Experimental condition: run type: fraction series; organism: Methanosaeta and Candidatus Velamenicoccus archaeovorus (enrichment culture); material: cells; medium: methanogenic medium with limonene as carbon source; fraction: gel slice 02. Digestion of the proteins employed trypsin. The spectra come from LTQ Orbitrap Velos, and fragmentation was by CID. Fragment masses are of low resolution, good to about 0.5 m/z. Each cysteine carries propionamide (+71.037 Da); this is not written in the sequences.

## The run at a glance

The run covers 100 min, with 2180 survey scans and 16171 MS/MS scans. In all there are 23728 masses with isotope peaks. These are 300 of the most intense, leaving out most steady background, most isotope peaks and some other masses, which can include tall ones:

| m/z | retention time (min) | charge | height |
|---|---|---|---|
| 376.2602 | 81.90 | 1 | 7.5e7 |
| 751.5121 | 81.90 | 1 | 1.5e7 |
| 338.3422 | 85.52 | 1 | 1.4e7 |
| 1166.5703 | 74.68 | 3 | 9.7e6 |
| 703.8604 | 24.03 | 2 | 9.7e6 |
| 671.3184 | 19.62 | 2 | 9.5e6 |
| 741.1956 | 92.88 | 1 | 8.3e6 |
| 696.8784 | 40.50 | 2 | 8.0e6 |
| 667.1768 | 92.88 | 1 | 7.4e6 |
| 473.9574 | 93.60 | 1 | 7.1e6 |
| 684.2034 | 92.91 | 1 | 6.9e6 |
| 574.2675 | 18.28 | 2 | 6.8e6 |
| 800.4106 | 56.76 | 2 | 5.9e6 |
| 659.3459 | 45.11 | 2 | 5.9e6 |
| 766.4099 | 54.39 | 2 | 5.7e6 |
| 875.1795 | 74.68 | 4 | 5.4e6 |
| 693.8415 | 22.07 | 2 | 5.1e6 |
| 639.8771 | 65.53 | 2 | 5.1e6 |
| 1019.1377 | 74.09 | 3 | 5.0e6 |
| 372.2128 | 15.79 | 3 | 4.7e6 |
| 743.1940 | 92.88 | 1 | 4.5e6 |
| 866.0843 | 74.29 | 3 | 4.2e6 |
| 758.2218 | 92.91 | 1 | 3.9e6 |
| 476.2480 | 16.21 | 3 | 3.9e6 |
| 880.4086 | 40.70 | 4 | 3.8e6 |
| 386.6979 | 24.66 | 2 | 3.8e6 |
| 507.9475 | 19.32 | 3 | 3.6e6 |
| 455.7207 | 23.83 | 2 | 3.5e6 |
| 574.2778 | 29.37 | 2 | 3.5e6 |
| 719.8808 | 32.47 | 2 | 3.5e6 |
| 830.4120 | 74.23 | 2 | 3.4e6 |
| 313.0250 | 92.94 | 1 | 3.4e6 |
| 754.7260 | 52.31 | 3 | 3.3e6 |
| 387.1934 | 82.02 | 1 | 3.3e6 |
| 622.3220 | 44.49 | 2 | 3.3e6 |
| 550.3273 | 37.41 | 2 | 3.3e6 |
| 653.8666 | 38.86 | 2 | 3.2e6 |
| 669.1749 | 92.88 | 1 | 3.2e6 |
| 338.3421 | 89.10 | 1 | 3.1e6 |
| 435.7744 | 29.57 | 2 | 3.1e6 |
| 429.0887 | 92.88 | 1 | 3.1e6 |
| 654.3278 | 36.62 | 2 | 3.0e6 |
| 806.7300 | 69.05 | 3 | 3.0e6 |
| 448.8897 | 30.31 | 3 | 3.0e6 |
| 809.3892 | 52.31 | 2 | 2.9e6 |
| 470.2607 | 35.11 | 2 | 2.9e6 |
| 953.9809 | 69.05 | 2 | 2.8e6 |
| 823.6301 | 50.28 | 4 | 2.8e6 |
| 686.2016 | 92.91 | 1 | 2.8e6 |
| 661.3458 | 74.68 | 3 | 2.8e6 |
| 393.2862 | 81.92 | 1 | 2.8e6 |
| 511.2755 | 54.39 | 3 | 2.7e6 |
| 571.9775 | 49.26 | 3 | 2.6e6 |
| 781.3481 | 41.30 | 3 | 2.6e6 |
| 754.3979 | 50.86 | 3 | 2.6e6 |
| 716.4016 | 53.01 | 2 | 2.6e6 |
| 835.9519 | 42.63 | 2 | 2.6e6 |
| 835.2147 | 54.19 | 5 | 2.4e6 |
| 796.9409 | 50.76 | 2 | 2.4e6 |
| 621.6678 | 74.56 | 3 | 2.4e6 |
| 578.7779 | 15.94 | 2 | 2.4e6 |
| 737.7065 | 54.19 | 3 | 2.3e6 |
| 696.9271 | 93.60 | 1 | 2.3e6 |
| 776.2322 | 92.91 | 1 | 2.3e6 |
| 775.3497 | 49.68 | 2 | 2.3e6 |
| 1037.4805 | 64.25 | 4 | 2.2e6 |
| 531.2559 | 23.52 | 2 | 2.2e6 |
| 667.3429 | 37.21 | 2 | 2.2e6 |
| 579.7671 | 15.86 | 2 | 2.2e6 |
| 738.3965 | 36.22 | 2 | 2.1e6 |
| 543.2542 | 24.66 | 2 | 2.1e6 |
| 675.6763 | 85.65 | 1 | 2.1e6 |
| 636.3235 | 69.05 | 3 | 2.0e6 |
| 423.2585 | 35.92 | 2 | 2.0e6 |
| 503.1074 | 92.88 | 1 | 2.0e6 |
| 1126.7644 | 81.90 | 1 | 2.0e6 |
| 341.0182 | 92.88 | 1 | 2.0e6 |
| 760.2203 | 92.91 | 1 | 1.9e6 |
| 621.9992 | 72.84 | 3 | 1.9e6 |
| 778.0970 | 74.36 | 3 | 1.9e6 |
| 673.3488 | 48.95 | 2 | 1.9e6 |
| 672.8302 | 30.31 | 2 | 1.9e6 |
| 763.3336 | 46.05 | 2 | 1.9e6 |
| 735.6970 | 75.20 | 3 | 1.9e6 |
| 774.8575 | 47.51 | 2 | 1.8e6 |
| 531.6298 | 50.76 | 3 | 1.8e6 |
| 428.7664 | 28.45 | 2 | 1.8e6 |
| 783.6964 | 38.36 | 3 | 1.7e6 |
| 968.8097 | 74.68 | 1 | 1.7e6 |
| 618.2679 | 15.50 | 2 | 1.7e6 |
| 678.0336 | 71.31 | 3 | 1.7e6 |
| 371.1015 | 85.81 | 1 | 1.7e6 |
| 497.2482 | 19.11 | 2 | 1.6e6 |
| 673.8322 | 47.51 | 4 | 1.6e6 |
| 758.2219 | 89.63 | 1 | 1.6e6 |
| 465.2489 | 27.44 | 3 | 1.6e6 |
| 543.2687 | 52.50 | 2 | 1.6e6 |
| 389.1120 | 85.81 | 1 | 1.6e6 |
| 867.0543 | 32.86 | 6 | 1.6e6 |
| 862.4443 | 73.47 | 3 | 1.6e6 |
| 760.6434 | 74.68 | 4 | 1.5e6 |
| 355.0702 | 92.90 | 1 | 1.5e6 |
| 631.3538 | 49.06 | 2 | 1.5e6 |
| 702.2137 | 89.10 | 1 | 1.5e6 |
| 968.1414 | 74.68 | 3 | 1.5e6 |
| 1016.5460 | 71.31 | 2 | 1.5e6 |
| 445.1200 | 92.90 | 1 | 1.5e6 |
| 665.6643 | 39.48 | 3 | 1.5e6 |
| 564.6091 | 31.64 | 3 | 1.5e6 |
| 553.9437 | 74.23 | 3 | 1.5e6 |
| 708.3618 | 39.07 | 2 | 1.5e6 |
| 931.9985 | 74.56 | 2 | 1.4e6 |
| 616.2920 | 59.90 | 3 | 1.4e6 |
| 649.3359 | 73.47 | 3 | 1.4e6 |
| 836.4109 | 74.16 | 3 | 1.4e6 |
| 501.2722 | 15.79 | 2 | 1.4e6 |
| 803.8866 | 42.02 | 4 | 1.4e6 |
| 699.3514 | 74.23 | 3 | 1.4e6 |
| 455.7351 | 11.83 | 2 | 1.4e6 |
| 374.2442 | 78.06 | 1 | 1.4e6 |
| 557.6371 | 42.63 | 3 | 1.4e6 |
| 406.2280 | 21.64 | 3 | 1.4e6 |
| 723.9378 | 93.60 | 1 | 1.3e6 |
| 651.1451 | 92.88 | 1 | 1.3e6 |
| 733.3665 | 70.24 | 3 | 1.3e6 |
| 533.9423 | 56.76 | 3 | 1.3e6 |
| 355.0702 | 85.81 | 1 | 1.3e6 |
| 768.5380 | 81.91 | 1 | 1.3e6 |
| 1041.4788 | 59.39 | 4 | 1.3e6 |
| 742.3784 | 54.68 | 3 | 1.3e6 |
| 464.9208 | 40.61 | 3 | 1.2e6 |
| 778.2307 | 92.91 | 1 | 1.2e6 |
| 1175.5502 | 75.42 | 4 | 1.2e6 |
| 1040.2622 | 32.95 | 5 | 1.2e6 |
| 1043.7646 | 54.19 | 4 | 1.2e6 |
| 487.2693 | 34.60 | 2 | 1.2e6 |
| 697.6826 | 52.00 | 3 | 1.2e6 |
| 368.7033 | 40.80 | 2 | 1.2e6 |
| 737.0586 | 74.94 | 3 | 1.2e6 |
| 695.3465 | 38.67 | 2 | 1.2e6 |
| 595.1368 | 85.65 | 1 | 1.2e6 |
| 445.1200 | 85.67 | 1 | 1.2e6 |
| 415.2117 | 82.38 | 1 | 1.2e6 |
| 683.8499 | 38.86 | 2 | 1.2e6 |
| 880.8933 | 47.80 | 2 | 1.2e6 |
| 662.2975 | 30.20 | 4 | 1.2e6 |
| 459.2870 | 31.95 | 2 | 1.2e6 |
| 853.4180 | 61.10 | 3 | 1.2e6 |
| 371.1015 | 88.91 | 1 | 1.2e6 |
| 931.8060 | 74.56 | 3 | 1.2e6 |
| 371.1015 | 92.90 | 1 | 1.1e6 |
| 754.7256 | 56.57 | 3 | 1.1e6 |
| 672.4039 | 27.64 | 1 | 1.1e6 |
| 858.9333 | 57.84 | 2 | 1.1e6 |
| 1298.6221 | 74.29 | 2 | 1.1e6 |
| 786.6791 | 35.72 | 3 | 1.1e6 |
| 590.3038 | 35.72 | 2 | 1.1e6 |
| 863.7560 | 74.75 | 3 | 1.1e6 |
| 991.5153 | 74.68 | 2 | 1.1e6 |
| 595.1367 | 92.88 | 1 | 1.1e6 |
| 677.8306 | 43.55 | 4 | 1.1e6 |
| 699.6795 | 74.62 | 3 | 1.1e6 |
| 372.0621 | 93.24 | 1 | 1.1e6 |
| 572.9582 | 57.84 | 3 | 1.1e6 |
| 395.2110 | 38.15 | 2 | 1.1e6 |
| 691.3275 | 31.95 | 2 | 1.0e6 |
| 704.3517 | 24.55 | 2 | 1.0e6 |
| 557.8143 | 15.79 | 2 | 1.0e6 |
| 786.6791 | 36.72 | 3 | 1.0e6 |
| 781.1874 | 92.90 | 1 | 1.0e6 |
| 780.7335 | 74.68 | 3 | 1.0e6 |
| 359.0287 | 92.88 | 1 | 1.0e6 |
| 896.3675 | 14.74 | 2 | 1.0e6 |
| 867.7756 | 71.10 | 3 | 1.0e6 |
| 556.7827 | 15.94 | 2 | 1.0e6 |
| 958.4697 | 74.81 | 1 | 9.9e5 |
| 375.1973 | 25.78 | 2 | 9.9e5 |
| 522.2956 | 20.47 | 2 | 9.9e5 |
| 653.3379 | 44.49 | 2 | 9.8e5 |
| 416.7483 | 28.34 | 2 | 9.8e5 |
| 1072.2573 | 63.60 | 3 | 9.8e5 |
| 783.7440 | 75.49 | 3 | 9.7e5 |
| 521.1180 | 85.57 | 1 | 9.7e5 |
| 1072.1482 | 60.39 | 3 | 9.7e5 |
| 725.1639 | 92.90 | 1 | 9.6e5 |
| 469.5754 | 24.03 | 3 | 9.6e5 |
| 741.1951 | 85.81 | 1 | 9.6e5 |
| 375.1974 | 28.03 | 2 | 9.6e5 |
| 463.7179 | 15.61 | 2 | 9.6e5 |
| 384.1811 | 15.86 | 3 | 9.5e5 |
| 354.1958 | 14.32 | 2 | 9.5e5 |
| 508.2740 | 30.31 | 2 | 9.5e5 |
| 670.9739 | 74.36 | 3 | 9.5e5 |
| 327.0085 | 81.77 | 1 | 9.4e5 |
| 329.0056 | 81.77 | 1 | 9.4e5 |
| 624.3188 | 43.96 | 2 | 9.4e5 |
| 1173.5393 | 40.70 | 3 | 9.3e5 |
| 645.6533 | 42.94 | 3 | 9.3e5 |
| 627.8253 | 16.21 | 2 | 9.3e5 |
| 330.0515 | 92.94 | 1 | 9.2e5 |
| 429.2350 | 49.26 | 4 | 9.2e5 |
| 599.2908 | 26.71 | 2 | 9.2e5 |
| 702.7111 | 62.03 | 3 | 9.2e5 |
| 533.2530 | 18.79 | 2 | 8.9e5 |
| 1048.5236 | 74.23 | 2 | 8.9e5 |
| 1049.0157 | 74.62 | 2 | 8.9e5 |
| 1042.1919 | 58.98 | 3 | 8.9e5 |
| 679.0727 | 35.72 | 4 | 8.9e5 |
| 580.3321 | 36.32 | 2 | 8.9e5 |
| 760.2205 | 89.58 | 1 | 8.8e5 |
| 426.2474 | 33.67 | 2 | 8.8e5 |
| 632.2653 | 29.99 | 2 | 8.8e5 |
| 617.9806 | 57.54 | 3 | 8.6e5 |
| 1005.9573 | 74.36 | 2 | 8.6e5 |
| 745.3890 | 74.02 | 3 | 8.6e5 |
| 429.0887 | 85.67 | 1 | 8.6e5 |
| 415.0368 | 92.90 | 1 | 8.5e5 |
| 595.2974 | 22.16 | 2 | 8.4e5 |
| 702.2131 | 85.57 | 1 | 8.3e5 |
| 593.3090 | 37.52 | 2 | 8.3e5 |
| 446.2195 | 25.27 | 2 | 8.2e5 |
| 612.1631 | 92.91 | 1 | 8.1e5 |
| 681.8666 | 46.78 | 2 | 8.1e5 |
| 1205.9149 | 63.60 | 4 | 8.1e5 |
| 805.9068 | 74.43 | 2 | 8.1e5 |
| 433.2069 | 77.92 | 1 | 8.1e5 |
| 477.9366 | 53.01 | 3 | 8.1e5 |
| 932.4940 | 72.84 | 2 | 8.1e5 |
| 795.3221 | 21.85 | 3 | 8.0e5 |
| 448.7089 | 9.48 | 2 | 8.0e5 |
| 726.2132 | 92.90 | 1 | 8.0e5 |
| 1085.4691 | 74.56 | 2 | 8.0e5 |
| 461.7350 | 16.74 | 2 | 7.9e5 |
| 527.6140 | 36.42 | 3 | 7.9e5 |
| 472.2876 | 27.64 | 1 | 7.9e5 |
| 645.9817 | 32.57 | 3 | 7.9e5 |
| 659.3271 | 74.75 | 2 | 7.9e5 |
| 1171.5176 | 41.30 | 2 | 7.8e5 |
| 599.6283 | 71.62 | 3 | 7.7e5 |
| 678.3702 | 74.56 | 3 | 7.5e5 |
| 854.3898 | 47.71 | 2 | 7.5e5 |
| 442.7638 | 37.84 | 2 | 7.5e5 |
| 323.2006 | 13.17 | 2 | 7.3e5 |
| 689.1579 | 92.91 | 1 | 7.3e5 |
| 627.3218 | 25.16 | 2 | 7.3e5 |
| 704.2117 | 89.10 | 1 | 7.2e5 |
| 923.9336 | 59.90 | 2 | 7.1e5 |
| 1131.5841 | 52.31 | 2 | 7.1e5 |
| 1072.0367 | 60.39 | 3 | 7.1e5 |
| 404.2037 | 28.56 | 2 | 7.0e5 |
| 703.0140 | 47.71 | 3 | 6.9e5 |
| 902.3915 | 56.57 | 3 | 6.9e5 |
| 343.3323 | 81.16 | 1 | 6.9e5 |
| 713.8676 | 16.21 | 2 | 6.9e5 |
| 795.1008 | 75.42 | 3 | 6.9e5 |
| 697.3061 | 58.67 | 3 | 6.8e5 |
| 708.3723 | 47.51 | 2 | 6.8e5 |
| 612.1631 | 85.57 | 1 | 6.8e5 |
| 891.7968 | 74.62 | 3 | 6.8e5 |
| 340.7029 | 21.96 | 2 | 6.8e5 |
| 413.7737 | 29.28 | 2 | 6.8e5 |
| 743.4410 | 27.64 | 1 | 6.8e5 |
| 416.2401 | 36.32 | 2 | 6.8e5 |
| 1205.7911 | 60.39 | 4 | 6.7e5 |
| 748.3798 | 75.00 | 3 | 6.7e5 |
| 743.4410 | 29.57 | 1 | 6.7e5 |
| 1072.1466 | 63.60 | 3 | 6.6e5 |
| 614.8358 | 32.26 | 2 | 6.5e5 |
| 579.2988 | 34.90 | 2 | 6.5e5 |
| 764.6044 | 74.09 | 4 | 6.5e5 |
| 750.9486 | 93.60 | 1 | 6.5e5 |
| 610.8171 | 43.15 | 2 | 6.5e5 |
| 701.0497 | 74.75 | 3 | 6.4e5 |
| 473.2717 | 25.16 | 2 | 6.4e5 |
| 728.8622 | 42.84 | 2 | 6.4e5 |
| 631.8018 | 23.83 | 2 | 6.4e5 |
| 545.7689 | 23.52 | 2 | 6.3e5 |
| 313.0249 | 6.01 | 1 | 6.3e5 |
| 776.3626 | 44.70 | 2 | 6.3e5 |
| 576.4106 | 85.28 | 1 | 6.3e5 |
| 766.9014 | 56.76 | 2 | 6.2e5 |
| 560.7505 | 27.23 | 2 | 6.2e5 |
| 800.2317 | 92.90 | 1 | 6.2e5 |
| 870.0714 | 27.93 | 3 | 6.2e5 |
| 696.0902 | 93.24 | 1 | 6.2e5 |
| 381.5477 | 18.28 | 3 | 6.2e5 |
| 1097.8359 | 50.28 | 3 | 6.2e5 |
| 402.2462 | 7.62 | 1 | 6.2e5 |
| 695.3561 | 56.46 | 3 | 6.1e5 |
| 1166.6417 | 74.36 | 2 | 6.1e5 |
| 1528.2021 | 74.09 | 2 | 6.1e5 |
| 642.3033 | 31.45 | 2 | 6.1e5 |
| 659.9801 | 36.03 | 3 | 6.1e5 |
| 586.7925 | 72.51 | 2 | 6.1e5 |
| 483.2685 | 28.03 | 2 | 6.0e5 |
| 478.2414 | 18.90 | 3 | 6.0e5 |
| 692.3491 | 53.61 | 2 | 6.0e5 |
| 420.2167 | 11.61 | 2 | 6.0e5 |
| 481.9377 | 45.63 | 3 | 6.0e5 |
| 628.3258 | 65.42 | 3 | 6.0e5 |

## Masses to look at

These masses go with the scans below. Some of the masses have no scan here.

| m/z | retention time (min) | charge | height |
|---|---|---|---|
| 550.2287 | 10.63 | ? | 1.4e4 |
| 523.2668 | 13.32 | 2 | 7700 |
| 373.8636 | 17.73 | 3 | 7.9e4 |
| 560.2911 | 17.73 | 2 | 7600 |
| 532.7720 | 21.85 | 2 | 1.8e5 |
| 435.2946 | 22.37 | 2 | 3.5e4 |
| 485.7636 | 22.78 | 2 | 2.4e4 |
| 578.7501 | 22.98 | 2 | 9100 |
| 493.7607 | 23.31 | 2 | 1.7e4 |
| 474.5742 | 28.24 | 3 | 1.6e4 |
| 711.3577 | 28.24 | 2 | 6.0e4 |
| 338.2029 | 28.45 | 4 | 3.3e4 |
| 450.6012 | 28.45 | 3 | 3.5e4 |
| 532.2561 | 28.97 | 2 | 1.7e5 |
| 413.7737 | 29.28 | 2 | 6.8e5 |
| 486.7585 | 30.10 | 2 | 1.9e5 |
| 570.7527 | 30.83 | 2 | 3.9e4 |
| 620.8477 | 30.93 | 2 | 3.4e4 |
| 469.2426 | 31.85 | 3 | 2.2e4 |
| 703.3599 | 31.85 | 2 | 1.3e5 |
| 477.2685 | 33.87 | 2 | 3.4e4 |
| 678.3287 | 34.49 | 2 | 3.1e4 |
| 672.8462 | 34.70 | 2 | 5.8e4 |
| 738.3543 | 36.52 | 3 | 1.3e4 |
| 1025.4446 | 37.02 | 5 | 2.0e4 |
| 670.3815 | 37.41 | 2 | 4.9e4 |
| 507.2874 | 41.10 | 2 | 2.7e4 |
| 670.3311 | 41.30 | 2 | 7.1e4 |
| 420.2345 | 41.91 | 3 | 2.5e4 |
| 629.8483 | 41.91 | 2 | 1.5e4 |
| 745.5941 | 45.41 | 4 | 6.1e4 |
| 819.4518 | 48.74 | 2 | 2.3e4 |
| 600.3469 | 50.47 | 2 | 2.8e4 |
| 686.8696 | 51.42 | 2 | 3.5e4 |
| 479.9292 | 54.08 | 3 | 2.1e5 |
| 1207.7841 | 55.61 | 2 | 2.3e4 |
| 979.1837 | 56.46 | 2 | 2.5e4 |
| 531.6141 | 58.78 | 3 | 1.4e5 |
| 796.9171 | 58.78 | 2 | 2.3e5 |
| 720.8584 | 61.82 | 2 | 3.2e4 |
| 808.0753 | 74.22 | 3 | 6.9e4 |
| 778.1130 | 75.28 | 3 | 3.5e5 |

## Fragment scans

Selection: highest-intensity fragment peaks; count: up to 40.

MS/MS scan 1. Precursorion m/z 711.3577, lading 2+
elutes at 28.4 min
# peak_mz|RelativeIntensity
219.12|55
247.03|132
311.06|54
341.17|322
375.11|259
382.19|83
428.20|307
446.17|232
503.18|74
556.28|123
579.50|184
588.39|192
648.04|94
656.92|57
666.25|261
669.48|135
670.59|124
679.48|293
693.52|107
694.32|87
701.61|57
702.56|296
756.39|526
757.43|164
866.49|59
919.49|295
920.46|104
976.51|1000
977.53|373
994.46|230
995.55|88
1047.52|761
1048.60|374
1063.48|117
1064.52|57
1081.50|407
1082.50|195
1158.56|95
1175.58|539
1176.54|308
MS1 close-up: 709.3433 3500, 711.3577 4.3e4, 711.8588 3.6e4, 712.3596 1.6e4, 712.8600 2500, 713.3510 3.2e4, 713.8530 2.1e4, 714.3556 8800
Matched peaks:
219.12,a2
247.03,b2
341.17,y3
375.11,b3
428.20,y4
446.17,b4
503.18,b5
556.28,y5
579.50,y11-H2O(2+)
588.39,y11(2+)
666.25,b6
669.48,y6
702.56,parent-H2O(2+)
756.39,y7
757.43,y7 iso1
866.49,b8
919.49,y8
920.46,y8 iso1
976.51,y9
977.53,y9 iso1
994.46,b9
995.55,b9 iso1
1047.52,y10
1048.60,y10 iso1
1063.48,b10-H2O
1081.50,b10
1082.50,b10 iso1
1158.56,y11-NH3
1175.58,y11
1176.54,y11 iso1
Peptide call: M[Oxidation]VQAGYSLQSPPK
Confidence: almost certain, 99%

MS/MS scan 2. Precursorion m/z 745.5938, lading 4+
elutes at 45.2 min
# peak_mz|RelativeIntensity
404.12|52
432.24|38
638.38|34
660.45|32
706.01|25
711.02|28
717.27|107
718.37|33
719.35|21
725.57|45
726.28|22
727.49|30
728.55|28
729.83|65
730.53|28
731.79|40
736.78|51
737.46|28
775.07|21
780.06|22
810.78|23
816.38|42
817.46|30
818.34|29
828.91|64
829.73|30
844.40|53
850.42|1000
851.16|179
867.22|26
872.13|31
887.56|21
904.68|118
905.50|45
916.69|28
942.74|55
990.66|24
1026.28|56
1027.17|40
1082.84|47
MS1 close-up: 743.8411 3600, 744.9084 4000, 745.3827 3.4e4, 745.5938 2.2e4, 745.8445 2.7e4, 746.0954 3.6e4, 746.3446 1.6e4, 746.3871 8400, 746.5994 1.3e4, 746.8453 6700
Matched peaks:
432.24,b4
660.45,y6
711.02,y14(2+)
717.27,y7
718.37,y7 iso1
775.07,y15(2+)
816.38,y8
850.42,y24(3+)
872.13,y17(2+)
904.68,y25(3+)
990.66,b18(2+)
Peptide call: GPNYPNYAM[Oxidation]NVGHQGEYAAIVGGAHYGR
Confidence: almost certain, 98%

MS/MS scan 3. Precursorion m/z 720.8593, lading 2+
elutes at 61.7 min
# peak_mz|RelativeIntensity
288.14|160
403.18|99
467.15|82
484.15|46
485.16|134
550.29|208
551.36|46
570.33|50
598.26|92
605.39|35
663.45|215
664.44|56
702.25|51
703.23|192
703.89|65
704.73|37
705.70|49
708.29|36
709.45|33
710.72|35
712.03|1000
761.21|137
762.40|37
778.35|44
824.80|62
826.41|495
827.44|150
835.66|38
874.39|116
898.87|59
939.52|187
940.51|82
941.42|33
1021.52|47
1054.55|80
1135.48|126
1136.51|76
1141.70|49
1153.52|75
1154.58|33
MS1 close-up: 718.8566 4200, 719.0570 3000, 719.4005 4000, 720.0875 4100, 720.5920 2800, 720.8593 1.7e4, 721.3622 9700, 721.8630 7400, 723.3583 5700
Matched peaks:
288.14,y2
403.18,y3
484.15,b5-H2O
485.16,b5-NH3
550.29,y4
551.36,y4 iso1
598.26,b6-NH3
663.45,y5
664.44,y5 iso1
712.03,parent-H2O(2+)
761.21,b7-NH3
762.40,b7-NH3 iso1
778.35,b7
826.41,y6
827.44,y6 iso1
874.39,b8-NH3
939.52,y7
940.51,y7 iso1
1021.52,b9-NH3
1054.55,y8
1135.48,b10-H2O
1141.70,y9
1153.52,b10
1154.58,b10 iso1
Peptide call: QGNSDIYLFDLR
Confidence: almost certain, 99%

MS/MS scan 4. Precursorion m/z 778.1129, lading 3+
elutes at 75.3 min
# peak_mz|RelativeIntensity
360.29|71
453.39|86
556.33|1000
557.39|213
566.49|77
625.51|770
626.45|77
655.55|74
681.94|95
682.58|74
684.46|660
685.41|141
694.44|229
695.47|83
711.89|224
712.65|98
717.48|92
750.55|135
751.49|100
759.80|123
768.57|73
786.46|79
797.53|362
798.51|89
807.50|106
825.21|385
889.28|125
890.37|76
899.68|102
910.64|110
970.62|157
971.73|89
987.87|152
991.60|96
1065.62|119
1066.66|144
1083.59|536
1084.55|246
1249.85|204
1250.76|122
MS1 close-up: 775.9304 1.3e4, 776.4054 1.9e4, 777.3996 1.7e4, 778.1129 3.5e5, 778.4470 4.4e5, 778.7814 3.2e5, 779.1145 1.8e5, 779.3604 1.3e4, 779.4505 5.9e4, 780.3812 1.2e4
Matched peaks:
360.29,y3
556.33,y5
557.39,y5 iso1
625.51,y11(2+)
655.55,b13(2+)
681.94,y12(2+)
684.46,y6
685.41,y6 iso1
711.89,b14(2+)
717.48,y13(2+)
759.80,b15-H2O(2+)
786.46,b8
797.53,y7
798.51,y7 iso1
825.21,b16(2+)
889.28,b17(2+)
899.68,b9
910.64,y8
970.62,b10
971.73,b10 iso1
987.87,y18(2+)
1066.66,b11-NH3
1083.59,b11
1084.55,b11 iso1
1249.85,y11
1250.76,y11 iso1
Peptide call: SEAASLNIIAIPEILIQPVGQR
Confidence: highly likely, 90%

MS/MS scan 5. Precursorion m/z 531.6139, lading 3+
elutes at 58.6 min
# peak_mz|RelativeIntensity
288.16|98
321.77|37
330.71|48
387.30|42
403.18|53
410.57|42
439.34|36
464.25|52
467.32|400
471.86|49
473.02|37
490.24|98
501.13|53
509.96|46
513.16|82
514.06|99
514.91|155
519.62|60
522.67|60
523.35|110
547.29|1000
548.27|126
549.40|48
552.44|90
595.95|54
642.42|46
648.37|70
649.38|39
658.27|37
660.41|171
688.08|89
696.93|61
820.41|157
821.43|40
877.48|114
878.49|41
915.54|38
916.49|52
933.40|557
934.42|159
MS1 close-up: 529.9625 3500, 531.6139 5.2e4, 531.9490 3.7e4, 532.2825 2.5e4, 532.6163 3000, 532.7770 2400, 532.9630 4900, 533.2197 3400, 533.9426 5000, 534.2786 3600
Matched peaks:
387.30,b7(2+)
464.25,b9-H2O(2+)
467.32,y9(2+)
490.24,b4
514.91,y10-H2O(2+)
547.29,b5
548.27,b5 iso1
552.44,y11(2+)
642.42,b6-H2O
648.37,y6
649.38,y6 iso1
660.41,b6
820.41,y8
821.43,y8 iso1
915.54,y9-H2O
916.49,y9-NH3
933.40,y9
934.42,y9 iso1
Peptide call: M[Oxidation]LQTGLLGDETGTIK
Confidence: highly likely, 85%
Competing matches: anything else (less likely, 15%)

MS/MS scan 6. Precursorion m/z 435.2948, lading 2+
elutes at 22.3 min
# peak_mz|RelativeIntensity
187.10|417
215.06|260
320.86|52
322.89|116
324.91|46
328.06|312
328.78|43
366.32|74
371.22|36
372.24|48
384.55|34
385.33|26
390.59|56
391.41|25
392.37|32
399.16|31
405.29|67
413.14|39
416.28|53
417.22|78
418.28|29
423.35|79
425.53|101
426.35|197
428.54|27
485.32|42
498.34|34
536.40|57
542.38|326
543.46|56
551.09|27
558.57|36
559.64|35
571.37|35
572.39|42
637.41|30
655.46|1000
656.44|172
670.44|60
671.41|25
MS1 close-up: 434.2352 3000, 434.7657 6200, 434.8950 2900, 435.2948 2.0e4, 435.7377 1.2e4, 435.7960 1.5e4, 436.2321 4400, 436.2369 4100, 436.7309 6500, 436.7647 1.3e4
Matched peaks:
187.10,a2
215.06,b2
328.06,b3 or y6(2+)
372.24,y3
426.35,parent-H2O(2+)
485.32,y4
498.34,b5
542.38,y5
543.46,y5 iso1
637.41,y6-H2O
655.46,y6
656.44,y6 iso1
Peptide call: TILGIKPK
Confidence: almost certain, 99%

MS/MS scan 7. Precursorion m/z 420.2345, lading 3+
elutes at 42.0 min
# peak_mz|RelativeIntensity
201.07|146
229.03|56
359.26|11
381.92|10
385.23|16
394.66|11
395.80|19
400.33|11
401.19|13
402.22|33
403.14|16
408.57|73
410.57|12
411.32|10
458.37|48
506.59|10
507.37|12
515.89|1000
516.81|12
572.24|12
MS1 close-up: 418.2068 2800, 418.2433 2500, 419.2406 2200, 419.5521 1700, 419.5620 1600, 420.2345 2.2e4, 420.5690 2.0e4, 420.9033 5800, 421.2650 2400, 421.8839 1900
Matched peaks:
201.07,a2
229.03,b2
458.37,y8(2+)
515.89,y9(2+)
Peptide call: DIDAIDKEIVK
Confidence: almost certain, 99%

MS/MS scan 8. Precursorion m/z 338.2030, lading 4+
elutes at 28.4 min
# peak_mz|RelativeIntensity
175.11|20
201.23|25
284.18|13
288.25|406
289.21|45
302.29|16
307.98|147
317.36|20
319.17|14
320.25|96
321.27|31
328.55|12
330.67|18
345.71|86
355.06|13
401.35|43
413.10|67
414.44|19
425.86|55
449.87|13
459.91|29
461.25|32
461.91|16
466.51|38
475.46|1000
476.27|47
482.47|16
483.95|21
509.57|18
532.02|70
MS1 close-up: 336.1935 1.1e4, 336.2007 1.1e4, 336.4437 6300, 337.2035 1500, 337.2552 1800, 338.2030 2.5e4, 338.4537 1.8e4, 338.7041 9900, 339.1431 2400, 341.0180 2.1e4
Matched peaks:
201.23,y3(2+)
288.25,y2
401.35,y3
425.86,b7(2+)
475.46,b8(2+)
532.02,b9(2+)
Peptide call: INDKHIEVIIR
Confidence: almost certain, 98%

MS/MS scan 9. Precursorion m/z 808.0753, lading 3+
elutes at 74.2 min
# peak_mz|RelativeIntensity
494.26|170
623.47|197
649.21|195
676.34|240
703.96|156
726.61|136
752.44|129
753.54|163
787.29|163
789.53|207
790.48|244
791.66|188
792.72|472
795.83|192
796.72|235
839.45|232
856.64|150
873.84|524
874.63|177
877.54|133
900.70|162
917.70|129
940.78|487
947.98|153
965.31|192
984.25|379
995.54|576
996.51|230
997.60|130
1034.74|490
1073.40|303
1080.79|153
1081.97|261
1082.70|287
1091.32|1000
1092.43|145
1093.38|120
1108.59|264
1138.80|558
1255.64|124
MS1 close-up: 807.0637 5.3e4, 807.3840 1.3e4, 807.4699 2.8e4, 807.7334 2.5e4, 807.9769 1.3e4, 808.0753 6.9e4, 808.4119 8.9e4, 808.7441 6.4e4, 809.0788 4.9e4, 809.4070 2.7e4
Matched peaks:
494.26,y4
623.47,y5 or b6-NH3
752.44,y6
792.72,y13(2+)
839.45,b8
856.64,y14(2+)
900.70,b16(2+)
940.78,y16(2+)
965.31,b17(2+)
984.25,y17(2+)
995.54,y8
996.51,y8 iso1
1034.74,y18(2+)
1073.40,b19-H2O(2+)
1080.79,b10
1081.97,b19(2+) or y19-H2O(2+)
1091.32,y19(2+)
1108.59,y9
1138.80,b20(2+)
1255.64,y10
Peptide call: IQITSPAQLQSFLDQEESM[Oxidation]LK
Confidence: almost certain, 99%

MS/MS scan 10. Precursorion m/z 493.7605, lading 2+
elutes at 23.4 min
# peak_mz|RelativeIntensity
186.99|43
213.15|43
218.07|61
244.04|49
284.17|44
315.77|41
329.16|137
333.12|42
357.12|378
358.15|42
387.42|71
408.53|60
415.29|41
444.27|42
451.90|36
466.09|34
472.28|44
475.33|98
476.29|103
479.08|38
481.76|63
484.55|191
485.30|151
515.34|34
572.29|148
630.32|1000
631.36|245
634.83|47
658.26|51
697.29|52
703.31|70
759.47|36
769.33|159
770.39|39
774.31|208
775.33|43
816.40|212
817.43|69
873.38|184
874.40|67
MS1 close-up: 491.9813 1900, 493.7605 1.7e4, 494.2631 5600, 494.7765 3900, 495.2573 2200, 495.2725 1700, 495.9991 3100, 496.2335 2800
Matched peaks:
213.15,b2
284.17,b3
329.16,y3
415.29,b4
472.28,b5
484.55,parent-H2O(2+)
572.29,y6
630.32,a7
658.26,b7
703.31,y7
774.31,y8
775.33,y8 iso1
873.38,y9
874.40,y9 iso1
Peptide call: IVAMGADPGR
Confidence: highly likely, 90%

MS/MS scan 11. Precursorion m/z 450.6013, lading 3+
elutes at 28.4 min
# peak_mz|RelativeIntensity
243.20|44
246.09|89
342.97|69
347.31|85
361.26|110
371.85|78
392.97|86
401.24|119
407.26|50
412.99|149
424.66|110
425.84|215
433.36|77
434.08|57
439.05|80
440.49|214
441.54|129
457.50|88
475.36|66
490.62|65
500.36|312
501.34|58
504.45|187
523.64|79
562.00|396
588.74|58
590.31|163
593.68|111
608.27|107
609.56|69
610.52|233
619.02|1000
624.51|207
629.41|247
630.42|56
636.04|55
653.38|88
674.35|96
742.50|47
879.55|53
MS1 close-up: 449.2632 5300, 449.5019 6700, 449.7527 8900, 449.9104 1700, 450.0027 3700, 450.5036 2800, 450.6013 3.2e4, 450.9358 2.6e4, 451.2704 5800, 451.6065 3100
The same neutral mass as scan 8, at another charge and at about the same time. Recurring here: scan 8's b7(2+), b8(2+) and y3.
Matched peaks:
342.97,b3
361.26,b6(2+)
371.85,y6(2+)
401.24,y3
412.99,y10(3+)
425.84,b7(2+)
440.49,y7(2+)
475.36,b8(2+)
500.36,y4
501.34,y4 iso1
504.45,y8(2+)
562.00,y9(2+)
590.31,b5-H2O
608.27,b5
619.02,y10(2+)
629.41,y5
630.42,y5 iso1
742.50,y6
879.55,y7
Peptide call: INDKHIEVIIR
Confidence: almost certain, 99%

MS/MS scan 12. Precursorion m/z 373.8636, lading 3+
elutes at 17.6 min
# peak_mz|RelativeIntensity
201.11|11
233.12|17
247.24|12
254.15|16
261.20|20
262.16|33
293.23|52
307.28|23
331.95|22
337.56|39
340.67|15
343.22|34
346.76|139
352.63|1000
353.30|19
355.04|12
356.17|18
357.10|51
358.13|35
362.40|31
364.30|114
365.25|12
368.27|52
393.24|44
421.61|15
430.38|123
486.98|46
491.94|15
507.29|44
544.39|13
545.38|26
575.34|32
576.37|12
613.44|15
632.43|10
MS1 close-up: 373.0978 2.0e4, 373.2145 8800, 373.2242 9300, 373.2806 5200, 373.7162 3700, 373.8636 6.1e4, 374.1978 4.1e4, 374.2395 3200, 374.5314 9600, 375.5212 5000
Matched peaks:
262.16,y2
307.28,b5(2+)
343.22,y6-H2O(2+)
352.63,y6(2+)
364.30,b6(2+)
393.24,y3
430.38,y7(2+)
486.98,y8(2+)
507.29,y4
613.44,b5
Peptide call: M[Oxidation]LRPVNMSR
Confidence: almost certain, 99%

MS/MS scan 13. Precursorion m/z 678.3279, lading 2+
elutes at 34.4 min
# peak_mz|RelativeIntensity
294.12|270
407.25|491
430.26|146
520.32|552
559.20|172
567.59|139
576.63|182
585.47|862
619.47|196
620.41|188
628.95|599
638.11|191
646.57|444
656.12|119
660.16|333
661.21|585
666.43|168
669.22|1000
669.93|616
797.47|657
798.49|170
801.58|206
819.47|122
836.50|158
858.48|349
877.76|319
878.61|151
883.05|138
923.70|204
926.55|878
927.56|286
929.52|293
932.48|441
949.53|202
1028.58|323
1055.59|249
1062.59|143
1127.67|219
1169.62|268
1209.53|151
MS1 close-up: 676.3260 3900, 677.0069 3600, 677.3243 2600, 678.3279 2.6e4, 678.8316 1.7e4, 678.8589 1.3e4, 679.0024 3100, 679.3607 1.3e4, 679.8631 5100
Matched peaks:
294.12,y2
407.25,y3
430.26,b4
520.32,y4
559.20,b5
585.47,y9(2+)
628.95,y10(2+)
666.43,y5-NH3
669.22,parent-H2O(2+)
797.47,y6
798.49,y6 iso1
836.50,b7
926.55,y7
927.56,y7 iso1
932.48,b8-NH3
949.53,b8
1055.59,y8
1062.59,b9
1169.62,y9
1209.53,b10
Peptide call: VSNEENYLLM[Oxidation]K
Confidence: almost certain, 99%

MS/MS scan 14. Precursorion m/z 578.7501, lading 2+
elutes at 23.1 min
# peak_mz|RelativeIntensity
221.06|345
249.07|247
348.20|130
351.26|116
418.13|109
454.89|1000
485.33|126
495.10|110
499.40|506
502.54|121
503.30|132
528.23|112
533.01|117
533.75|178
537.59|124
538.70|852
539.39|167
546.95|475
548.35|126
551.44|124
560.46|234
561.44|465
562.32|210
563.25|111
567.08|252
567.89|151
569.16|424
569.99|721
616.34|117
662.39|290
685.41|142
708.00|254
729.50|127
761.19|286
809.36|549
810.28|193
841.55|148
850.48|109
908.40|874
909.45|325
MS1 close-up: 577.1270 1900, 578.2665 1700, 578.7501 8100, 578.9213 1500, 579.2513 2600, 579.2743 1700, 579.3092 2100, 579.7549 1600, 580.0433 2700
Matched peaks:
221.06,a2
249.07,b2
348.20,b3
418.13,y3
454.89,y7(2+)
495.10,b4
528.23,y8(2+)
546.95,y4
569.99,parent-H2O(2+)
662.39,y5
809.36,y6
810.28,y6 iso1
850.48,b7-H2O
908.40,y7
909.45,y7 iso1
Peptide call: TFVM[Oxidation]DEENR
Confidence: almost certain, 99%

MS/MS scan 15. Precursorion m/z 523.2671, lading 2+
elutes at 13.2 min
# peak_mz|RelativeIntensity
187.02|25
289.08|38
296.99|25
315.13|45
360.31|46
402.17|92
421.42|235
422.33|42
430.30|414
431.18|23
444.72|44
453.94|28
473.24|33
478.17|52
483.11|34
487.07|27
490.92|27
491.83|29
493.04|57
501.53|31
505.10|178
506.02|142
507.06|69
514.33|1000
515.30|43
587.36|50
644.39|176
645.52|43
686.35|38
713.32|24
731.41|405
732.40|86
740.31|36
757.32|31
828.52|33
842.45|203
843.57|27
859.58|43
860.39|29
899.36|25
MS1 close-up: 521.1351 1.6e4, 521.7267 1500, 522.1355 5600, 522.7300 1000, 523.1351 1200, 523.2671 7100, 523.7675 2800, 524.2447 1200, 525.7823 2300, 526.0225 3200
Matched peaks:
187.02,b2
289.08,y3
315.13,b3
360.31,y4
402.17,b4
421.42,y9-H2O(2+)
430.30,y9(2+)
473.24,y5
514.33,parent-H2O(2+)
587.36,y6
644.39,y7
645.52,y7 iso1
686.35,b7
713.32,y8-H2O
731.41,y8
732.40,y8 iso1
740.31,b8-NH3
757.32,b8
828.52,b9
842.45,y9-NH3
843.57,y9-NH3 iso1
859.58,y9
860.39,y9 iso1
899.36,b10
Peptide call: DAQSGNIAAAK
Confidence: almost certain, 99%

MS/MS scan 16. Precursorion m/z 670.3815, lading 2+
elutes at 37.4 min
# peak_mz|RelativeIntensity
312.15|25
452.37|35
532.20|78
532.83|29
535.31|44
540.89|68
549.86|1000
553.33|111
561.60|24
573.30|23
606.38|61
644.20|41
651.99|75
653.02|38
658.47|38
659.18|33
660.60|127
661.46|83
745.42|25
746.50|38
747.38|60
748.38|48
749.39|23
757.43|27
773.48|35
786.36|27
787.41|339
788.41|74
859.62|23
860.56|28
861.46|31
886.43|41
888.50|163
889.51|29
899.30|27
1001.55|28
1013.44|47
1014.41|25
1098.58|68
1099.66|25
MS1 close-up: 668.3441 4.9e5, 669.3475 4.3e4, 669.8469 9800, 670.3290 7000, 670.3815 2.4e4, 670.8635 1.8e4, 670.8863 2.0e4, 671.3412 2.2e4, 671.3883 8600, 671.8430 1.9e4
Matched peaks:
452.37,b5
535.31,b6-H2O
549.86,y11(2+)
553.33,b6
606.38,y12(2+)
787.41,y8
788.41,y8 iso1
888.50,y9
889.51,y9 iso1
1001.55,y10
1098.58,y11
1099.66,y11 iso1
Peptide call: AGLPITPGSNSVVK
Confidence: highly likely, 90%

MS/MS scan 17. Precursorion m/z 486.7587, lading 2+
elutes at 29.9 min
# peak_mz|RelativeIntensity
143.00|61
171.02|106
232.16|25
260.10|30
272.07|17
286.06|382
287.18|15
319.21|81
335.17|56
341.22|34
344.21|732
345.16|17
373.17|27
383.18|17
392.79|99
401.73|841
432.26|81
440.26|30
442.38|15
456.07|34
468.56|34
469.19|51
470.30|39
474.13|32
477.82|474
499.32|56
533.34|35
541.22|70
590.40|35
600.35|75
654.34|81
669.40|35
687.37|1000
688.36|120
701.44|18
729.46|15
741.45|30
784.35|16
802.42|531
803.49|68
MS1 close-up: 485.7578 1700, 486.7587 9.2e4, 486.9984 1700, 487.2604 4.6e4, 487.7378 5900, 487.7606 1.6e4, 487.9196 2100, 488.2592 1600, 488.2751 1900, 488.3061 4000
Matched peaks:
171.02,b2
232.16,y2
286.06,b3
319.21,y3
335.17,y7-H2O(2+)
344.21,y7(2+)
383.18,b4
392.79,y8-H2O(2+)
401.73,y8(2+)
432.26,y4
440.26,b5
477.82,parent-H2O(2+)
533.34,y5
541.22,b6
590.40,y6
654.34,b7
669.40,y7-H2O
687.37,y7
688.36,y7 iso1
741.45,b8
784.35,y8-H2O
802.42,y8
803.49,y8 iso1
Peptide call: GIDPGTLSGR
Confidence: almost certain, 99%

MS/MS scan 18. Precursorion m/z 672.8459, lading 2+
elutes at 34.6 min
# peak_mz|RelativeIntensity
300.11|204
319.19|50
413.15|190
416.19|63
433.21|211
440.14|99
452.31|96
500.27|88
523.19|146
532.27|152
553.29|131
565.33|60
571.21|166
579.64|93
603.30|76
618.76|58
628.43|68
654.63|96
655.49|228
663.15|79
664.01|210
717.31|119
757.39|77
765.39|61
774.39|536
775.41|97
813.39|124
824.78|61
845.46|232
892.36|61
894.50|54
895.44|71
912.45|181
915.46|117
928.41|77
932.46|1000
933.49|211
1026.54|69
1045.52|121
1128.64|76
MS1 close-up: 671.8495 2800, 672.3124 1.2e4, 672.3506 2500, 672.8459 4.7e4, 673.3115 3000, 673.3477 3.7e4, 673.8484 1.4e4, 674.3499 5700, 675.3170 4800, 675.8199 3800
Matched peaks:
300.11,b3
319.19,y3
413.15,b4
416.19,y4-NH3
433.21,y4
500.27,b5
523.19,y11(2+)
532.27,y5
553.29,b6-H2O
571.21,b6
603.30,y6
628.43,b7
664.01,parent-H2O(2+)
717.31,y7
757.39,y8-NH3
774.39,y8
775.41,y8 iso1
813.39,b9
845.46,y9
894.50,b10-H2O
895.44,b10-NH3
912.45,b10
915.46,y10-NH3
932.46,y10
933.49,y10 iso1
1026.54,b11
1045.52,y11
Peptide call: DALISAGNAVNSGR
Confidence: almost certain, 99%

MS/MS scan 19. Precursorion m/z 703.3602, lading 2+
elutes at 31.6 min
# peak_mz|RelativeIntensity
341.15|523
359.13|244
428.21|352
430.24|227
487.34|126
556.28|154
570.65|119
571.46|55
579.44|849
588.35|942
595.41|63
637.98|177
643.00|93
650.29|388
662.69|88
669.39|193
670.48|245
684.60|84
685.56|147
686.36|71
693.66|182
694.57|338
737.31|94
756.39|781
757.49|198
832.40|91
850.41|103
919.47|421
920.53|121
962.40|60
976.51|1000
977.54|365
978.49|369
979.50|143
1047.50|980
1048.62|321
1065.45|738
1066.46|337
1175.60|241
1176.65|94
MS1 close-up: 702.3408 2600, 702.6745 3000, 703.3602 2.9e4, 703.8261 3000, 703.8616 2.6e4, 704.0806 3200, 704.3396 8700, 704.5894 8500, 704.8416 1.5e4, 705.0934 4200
Against scan 1, the neutral mass is about 16.00 Da lighter. Shared peaks include scan 1's y5, y6, y7, y8, y9, y10, y11 and y11(2+). Shifted by that mass: scan 1's b3 to 359.13, b4 to 430.24, b5 to 487.34, b6 to 650.29, b8 to 850.41.
Matched peaks:
341.15,y3 or b3-H2O
359.13,b3
428.21,y4
430.24,b4
487.34,b5
556.28,y5
588.35,y11(2+)
637.98,y12(2+)
650.29,b6
669.39,y6
694.57,parent-H2O(2+)
737.31,b7
756.39,y7
757.49,y7 iso1
832.40,b8-H2O
850.41,b8
919.47,y8
920.53,y8 iso1
976.51,y9
977.54,y9 iso1
978.49,b9
979.50,b9 iso1
1047.50,y10
1048.62,y10 iso1
1065.45,b10
1066.46,b10 iso1
1175.60,y11
1176.65,y11 iso1
Peptide call: MVQAGYSLQSPPK
Confidence: almost certain, 99%

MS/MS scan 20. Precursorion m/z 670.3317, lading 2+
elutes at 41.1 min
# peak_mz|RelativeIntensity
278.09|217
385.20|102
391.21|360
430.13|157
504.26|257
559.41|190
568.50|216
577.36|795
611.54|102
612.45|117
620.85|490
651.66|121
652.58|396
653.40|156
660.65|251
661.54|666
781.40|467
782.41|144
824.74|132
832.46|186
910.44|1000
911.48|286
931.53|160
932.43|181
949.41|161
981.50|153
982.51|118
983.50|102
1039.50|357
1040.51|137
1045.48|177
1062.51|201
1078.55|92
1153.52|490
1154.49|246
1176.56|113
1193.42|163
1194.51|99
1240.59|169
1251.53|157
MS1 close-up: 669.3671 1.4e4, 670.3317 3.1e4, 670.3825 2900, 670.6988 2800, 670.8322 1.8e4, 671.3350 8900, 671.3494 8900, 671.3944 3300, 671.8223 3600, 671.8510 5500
Relative to scan 13, this peptide measures about 15.99 Da lighter. The peaks in common include scan 13's b4, b8 and b9. Moved by the same mass: that scan's b10 to 1193.42, y2 to 278.09, y3 to 391.21, y4 to 504.26, y6 to 781.40.
Matched peaks:
278.09,y2
391.21,y3
430.13,b4
504.26,y4
577.36,y9(2+)
620.85,y10(2+)
661.54,parent-H2O(2+)
781.40,y6
782.41,y6 iso1
910.44,y7
911.48,y7 iso1
932.43,b8-NH3
949.41,b8
1039.50,y8
1040.51,y8 iso1
1045.48,b9-NH3
1062.51,b9
1153.52,y9
1154.49,y9 iso1
1176.56,b10-NH3
1193.42,b10
1194.51,b10 iso1
1240.59,y10
Peptide call: VSNEENYLLMK
Confidence: almost certain, 99%

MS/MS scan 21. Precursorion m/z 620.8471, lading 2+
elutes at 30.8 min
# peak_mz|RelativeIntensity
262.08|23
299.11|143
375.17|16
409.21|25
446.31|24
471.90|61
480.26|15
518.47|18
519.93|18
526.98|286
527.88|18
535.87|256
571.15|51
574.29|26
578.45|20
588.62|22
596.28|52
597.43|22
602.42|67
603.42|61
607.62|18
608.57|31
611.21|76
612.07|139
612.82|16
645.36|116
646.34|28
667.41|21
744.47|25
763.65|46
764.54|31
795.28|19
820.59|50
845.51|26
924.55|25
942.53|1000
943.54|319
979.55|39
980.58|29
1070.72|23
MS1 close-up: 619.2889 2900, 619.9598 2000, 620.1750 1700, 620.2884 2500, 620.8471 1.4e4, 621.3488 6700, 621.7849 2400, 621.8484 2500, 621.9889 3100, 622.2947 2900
Matched peaks:
262.08,y2
299.11,b3
375.17,y3
446.31,y4
471.90,y9(2+)
480.26,b5-NH3
526.98,y10-H2O(2+)
535.87,y10(2+)
574.29,y5
596.28,b6
597.43,b6 iso1
612.07,parent-H2O(2+)
645.36,y6
646.34,y6 iso1
667.41,b7
744.47,y7
845.51,y8
924.55,y9-H2O
942.53,y9
943.54,y9 iso1
979.55,b10
980.58,b10 iso1
1070.72,y10
Peptide call: VAQPTVAQALDK
Confidence: almost certain, 99%

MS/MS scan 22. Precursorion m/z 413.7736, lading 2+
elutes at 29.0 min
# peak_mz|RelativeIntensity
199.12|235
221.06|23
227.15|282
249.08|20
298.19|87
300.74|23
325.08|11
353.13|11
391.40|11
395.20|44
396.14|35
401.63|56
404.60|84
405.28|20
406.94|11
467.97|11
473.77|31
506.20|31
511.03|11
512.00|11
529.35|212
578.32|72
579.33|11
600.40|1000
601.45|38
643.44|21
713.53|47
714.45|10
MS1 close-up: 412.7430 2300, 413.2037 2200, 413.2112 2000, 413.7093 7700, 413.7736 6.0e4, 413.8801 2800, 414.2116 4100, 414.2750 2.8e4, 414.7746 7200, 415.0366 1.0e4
Matched peaks:
199.12,a2
227.15,b2
298.19,b3
300.74,y6(2+)
395.20,b4
404.60,parent-H2O(2+)
529.35,y5
600.40,y6
601.45,y6 iso1
713.53,y7
714.45,y7 iso1
Peptide call: LLAPIATK
Confidence: almost certain, 99%

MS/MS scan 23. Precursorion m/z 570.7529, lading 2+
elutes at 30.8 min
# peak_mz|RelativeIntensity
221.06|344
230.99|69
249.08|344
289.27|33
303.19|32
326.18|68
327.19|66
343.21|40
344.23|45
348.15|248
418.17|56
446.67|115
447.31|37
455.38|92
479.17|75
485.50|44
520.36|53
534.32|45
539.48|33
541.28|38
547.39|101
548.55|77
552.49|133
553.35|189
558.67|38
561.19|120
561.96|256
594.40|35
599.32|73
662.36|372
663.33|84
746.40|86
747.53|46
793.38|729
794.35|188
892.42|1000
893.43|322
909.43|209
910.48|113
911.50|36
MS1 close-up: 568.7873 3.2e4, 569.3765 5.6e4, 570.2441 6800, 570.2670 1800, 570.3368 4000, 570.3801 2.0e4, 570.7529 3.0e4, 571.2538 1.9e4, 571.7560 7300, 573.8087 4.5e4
Against scan 14, the neutral mass is about 15.99 Da lighter. Shared peaks include scan 14's b2, b3, y3, y4 and y5. Moved by the same mass, divided by the ion's charge: scan 14's b4 to 479.17, y6 to 793.38, y7 to 892.42, y7(2+) to 446.67, y8(2+) to 520.36.
Matched peaks:
221.06,a2
249.08,b2
289.27,y2
348.15,b3
418.17,y3
446.67,y7(2+)
479.17,b4
520.36,y8(2+)
547.39,y4
561.96,parent-H2O(2+)
594.40,b5
662.36,y5
663.33,y5 iso1
793.38,y6
794.35,y6 iso1
892.42,y7
893.43,y7 iso1
Peptide call: TFVMDEENR
Confidence: almost certain, 99%

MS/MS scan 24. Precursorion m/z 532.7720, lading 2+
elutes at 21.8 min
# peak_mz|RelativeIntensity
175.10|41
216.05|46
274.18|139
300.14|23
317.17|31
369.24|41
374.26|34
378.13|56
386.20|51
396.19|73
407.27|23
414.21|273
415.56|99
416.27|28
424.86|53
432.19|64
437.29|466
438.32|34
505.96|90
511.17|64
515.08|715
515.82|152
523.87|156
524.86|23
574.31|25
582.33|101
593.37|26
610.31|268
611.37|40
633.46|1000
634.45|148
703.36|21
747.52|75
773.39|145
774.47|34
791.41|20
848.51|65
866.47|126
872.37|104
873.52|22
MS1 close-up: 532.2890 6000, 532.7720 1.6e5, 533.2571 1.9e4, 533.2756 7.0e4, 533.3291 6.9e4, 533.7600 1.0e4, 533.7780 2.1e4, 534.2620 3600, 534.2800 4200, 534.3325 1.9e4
Matched peaks:
175.10,y1
274.18,y2
300.14,b3-H2O
374.26,y6(2+)
414.21,b4-H2O
424.86,y7(2+)
432.19,b4
437.29,y3
438.32,y3 iso1
511.17,b5-H2O
523.87,parent-H2O(2+)
610.31,b6-H2O
633.46,y5
634.45,y5 iso1
747.52,y6
773.39,b7-H2O
791.41,b7
848.51,y7
872.37,b8-H2O
Peptide call: ESTNPVYVR
Confidence: almost certain, 99%

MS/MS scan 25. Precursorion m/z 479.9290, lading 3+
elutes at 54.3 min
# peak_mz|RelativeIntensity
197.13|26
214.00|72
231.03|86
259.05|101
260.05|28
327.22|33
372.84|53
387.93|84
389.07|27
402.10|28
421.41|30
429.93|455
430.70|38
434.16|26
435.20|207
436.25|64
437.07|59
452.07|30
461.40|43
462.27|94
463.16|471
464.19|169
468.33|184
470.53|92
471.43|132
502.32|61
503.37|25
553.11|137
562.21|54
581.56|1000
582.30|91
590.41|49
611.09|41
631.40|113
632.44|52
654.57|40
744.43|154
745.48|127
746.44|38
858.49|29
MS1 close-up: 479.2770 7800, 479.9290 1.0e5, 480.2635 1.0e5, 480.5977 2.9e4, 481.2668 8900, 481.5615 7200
Matched peaks:
259.05,b2-H2O
372.84,y6(2+)
387.93,y10(3+)
429.93,y7(2+)
463.16,b4-H2O
464.19,b4-H2O iso1
470.53,y8-H2O(2+)
502.32,y4
503.37,y4 iso1
553.11,y9(2+)
562.21,b5-H2O
581.56,y10(2+)
582.30,b10(2+)
631.40,y5
632.44,y5 iso1
744.43,y6
858.49,y7
Peptide call: EFGFVNLELNKK
Confidence: almost certain, 99%

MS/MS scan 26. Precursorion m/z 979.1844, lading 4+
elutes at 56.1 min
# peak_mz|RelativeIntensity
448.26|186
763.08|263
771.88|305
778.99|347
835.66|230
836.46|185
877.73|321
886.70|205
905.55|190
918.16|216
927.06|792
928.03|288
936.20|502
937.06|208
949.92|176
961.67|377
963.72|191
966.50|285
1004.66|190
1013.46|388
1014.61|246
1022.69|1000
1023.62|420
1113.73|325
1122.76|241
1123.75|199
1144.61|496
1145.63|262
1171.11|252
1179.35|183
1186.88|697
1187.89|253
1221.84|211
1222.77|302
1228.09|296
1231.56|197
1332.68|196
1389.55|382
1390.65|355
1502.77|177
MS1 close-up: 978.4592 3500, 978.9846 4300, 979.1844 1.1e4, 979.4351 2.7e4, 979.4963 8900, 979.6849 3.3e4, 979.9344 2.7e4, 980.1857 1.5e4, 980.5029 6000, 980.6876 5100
Matched peaks: no assignments
Peptide call: none found

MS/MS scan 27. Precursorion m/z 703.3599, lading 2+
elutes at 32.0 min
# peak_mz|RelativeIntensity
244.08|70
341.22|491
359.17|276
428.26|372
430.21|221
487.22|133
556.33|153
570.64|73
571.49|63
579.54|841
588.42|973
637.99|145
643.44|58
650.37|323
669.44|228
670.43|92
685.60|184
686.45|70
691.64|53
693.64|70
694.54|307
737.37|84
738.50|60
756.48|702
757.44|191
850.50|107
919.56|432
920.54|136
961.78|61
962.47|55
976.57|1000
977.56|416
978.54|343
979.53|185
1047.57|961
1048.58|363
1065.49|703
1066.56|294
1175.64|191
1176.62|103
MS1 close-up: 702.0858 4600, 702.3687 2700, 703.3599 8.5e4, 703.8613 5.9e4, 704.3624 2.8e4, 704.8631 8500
Same precursor as scan 19 and at about the same time. Recurring here: scan 19's y6, y7, y8, y9, y10, y11, y11(2+) and y12(2+).
Matched peaks:
244.08,y2
341.22,y3
359.17,b3
428.26,y4
430.21,b4
487.22,b5
556.33,y5
588.42,y11(2+)
637.99,y12(2+)
650.37,b6
669.44,y6
670.43,y6 iso1
694.54,parent-H2O(2+)
737.37,b7
756.48,y7
757.44,y7 iso1
850.50,b8
919.56,y8
920.54,y8 iso1
976.57,y9
977.56,y9 iso1
1047.57,y10
1048.58,y10 iso1
1065.49,b10
1066.56,b10 iso1
1175.64,y11
1176.62,y11 iso1
Peptide call: MVQAGYSLQSPPK
Confidence: almost certain, 99%

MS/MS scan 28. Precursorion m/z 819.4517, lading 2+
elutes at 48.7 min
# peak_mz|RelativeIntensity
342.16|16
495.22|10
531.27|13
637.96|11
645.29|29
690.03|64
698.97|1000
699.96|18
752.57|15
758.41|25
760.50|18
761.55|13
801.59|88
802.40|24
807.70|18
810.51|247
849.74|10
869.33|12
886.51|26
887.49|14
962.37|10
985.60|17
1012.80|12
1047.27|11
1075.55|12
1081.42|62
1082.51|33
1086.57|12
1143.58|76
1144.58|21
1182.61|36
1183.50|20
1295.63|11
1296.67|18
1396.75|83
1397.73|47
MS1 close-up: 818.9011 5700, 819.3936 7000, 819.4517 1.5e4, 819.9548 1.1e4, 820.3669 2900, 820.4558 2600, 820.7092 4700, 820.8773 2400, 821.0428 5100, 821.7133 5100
Matched peaks:
531.27,y5
645.29,y6
690.03,y14-H2O(2+)
698.97,y14(2+)
758.41,y7
810.51,parent-H2O(2+)
886.51,y8
887.49,y8 iso1
1143.58,y11
1144.58,y11 iso1
1396.75,y14
1397.73,y14 iso1
Peptide call: QIPGVGTVQLNGGLER
Confidence: almost certain, 99%

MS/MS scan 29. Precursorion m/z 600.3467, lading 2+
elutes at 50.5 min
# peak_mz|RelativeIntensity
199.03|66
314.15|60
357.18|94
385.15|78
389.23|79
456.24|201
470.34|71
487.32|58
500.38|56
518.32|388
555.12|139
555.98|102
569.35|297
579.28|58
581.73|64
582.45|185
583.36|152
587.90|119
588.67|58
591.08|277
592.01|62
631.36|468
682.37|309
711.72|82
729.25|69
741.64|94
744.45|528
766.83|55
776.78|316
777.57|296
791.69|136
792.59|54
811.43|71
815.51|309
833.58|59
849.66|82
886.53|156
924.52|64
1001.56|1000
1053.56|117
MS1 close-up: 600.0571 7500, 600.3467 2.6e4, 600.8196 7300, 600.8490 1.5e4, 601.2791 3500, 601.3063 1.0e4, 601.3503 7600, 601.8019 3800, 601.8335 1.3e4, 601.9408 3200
Matched peaks:
199.03,b2
314.15,b3
357.18,a4
385.15,b4
389.23,y3
456.24,b5
500.38,y4-H2O
518.32,y4
569.35,b6
631.36,y5
682.37,b7
744.45,y6
811.43,b8
815.51,y7
886.53,y8
924.52,b9
1001.56,y9
1053.56,b10
Peptide call: VVDAAILELEK
Confidence: almost certain, 99%

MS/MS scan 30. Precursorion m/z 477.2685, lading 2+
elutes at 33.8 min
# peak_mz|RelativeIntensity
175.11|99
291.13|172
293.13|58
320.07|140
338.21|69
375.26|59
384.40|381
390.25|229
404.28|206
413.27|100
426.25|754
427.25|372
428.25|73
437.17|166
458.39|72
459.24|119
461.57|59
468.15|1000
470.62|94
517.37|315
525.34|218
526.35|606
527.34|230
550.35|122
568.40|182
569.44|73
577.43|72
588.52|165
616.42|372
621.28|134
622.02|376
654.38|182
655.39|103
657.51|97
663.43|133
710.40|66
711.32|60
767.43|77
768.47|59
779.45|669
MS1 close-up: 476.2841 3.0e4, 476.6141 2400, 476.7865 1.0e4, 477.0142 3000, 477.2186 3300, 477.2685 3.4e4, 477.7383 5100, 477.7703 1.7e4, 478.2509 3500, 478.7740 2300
Matched peaks:
175.11,b2
291.13,y3
320.07,b3-H2O
338.21,b3
390.25,y7(2+)
404.28,y4
437.17,b4
468.15,parent-H2O(2+)
517.37,y5
550.35,b5
616.42,y6
663.43,b6
779.45,y7
Peptide call: SSYVLLSGK
Confidence: almost certain, 99%

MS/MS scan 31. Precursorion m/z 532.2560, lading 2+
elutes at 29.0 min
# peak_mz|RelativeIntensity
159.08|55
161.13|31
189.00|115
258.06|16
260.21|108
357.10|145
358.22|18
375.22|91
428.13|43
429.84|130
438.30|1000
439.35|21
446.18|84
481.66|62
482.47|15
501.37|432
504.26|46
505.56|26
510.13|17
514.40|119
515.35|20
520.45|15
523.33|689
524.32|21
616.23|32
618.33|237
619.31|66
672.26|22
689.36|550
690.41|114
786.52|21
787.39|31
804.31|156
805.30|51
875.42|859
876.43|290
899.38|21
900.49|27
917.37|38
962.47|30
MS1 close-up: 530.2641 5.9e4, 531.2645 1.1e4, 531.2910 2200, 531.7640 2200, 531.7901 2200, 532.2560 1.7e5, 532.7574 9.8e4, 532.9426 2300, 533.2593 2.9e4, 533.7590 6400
Matched peaks:
159.08,imm W
161.13,a2
189.00,b2
260.21,y2
357.10,b3-H2O
375.22,y3 or b3
428.13,b4-H2O
438.30,y7(2+)
446.18,b4
481.66,y8(2+)
504.26,y4
523.33,parent-H2O(2+)
618.33,y5
619.31,y5 iso1
689.36,y6
690.41,y6 iso1
787.39,b7-NH3
804.31,b7
805.30,b7 iso1
875.42,y7
876.43,y7 iso1
899.38,b8-H2O
900.49,b8-NH3
917.37,b8
962.47,y8
Peptide call: TSWANEDLK
Confidence: almost certain, 99%

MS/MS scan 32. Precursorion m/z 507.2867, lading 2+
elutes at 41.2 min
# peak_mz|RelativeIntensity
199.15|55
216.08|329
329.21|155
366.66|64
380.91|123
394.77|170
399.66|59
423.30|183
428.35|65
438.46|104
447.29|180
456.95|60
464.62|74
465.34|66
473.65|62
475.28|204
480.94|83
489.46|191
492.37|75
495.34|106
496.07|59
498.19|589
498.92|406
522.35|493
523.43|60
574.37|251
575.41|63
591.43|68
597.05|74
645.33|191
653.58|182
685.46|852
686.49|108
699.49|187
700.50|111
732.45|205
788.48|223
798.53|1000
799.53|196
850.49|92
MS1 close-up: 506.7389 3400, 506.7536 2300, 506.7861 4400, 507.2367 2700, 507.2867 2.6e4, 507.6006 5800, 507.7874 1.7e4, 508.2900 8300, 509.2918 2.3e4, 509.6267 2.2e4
Matched peaks: no assignments
Peptide call: no peptide assigned

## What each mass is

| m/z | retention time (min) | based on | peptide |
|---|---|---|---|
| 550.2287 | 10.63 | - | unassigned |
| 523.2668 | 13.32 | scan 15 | DAQSGNIAAAK |
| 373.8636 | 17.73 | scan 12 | M[Oxidation]LRPVNMSR |
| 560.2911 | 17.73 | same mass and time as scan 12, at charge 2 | M[Oxidation]LRPVNMSR |
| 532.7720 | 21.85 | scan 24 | ESTNPVYVR |
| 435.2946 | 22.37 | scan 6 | TILGIKPK |
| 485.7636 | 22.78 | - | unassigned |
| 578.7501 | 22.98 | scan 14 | TFVM[Oxidation]DEENR |
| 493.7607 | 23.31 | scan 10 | IVAMGADPGR |
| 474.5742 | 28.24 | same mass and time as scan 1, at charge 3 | M[Oxidation]VQAGYSLQSPPK |
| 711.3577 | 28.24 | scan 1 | M[Oxidation]VQAGYSLQSPPK |
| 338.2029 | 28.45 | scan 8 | INDKHIEVIIR |
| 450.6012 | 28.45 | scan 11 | INDKHIEVIIR |
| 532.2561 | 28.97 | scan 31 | TSWANEDLK |
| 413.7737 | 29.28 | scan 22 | LLAPIATK |
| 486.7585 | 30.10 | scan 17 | GIDPGTLSGR |
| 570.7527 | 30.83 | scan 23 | TFVMDEENR |
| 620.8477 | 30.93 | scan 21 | VAQPTVAQALDK |
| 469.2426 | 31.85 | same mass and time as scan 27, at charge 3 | MVQAGYSLQSPPK |
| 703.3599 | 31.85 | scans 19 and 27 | MVQAGYSLQSPPK |
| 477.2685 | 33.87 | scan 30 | SSYVLLSGK |
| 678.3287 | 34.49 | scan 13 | VSNEENYLLM[Oxidation]K |
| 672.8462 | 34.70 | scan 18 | DALISAGNAVNSGR |
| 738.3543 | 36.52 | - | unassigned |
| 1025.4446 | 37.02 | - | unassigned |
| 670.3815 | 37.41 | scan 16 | AGLPITPGSNSVVK |
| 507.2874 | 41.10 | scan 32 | unassigned |
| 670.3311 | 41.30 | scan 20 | VSNEENYLLMK |
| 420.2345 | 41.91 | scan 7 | DIDAIDKEIVK |
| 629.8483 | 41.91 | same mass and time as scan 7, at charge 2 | DIDAIDKEIVK |
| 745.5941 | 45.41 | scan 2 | GPNYPNYAM[Oxidation]NVGHQGEYAAIVGGAHYGR |
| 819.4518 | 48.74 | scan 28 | QIPGVGTVQLNGGLER |
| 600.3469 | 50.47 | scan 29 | VVDAAILELEK |
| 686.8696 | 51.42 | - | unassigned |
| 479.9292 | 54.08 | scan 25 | EFGFVNLELNKK |
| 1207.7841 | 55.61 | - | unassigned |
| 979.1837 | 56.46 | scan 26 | unassigned |
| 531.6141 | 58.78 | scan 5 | M[Oxidation]LQTGLLGDETGTIK |
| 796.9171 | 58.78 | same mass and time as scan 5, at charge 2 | M[Oxidation]LQTGLLGDETGTIK |
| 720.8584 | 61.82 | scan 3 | QGNSDIYLFDLR |
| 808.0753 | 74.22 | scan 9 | IQITSPAQLQSFLDQEESM[Oxidation]LK |
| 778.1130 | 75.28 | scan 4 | SEAASLNIIAIPEILIQPVGQR |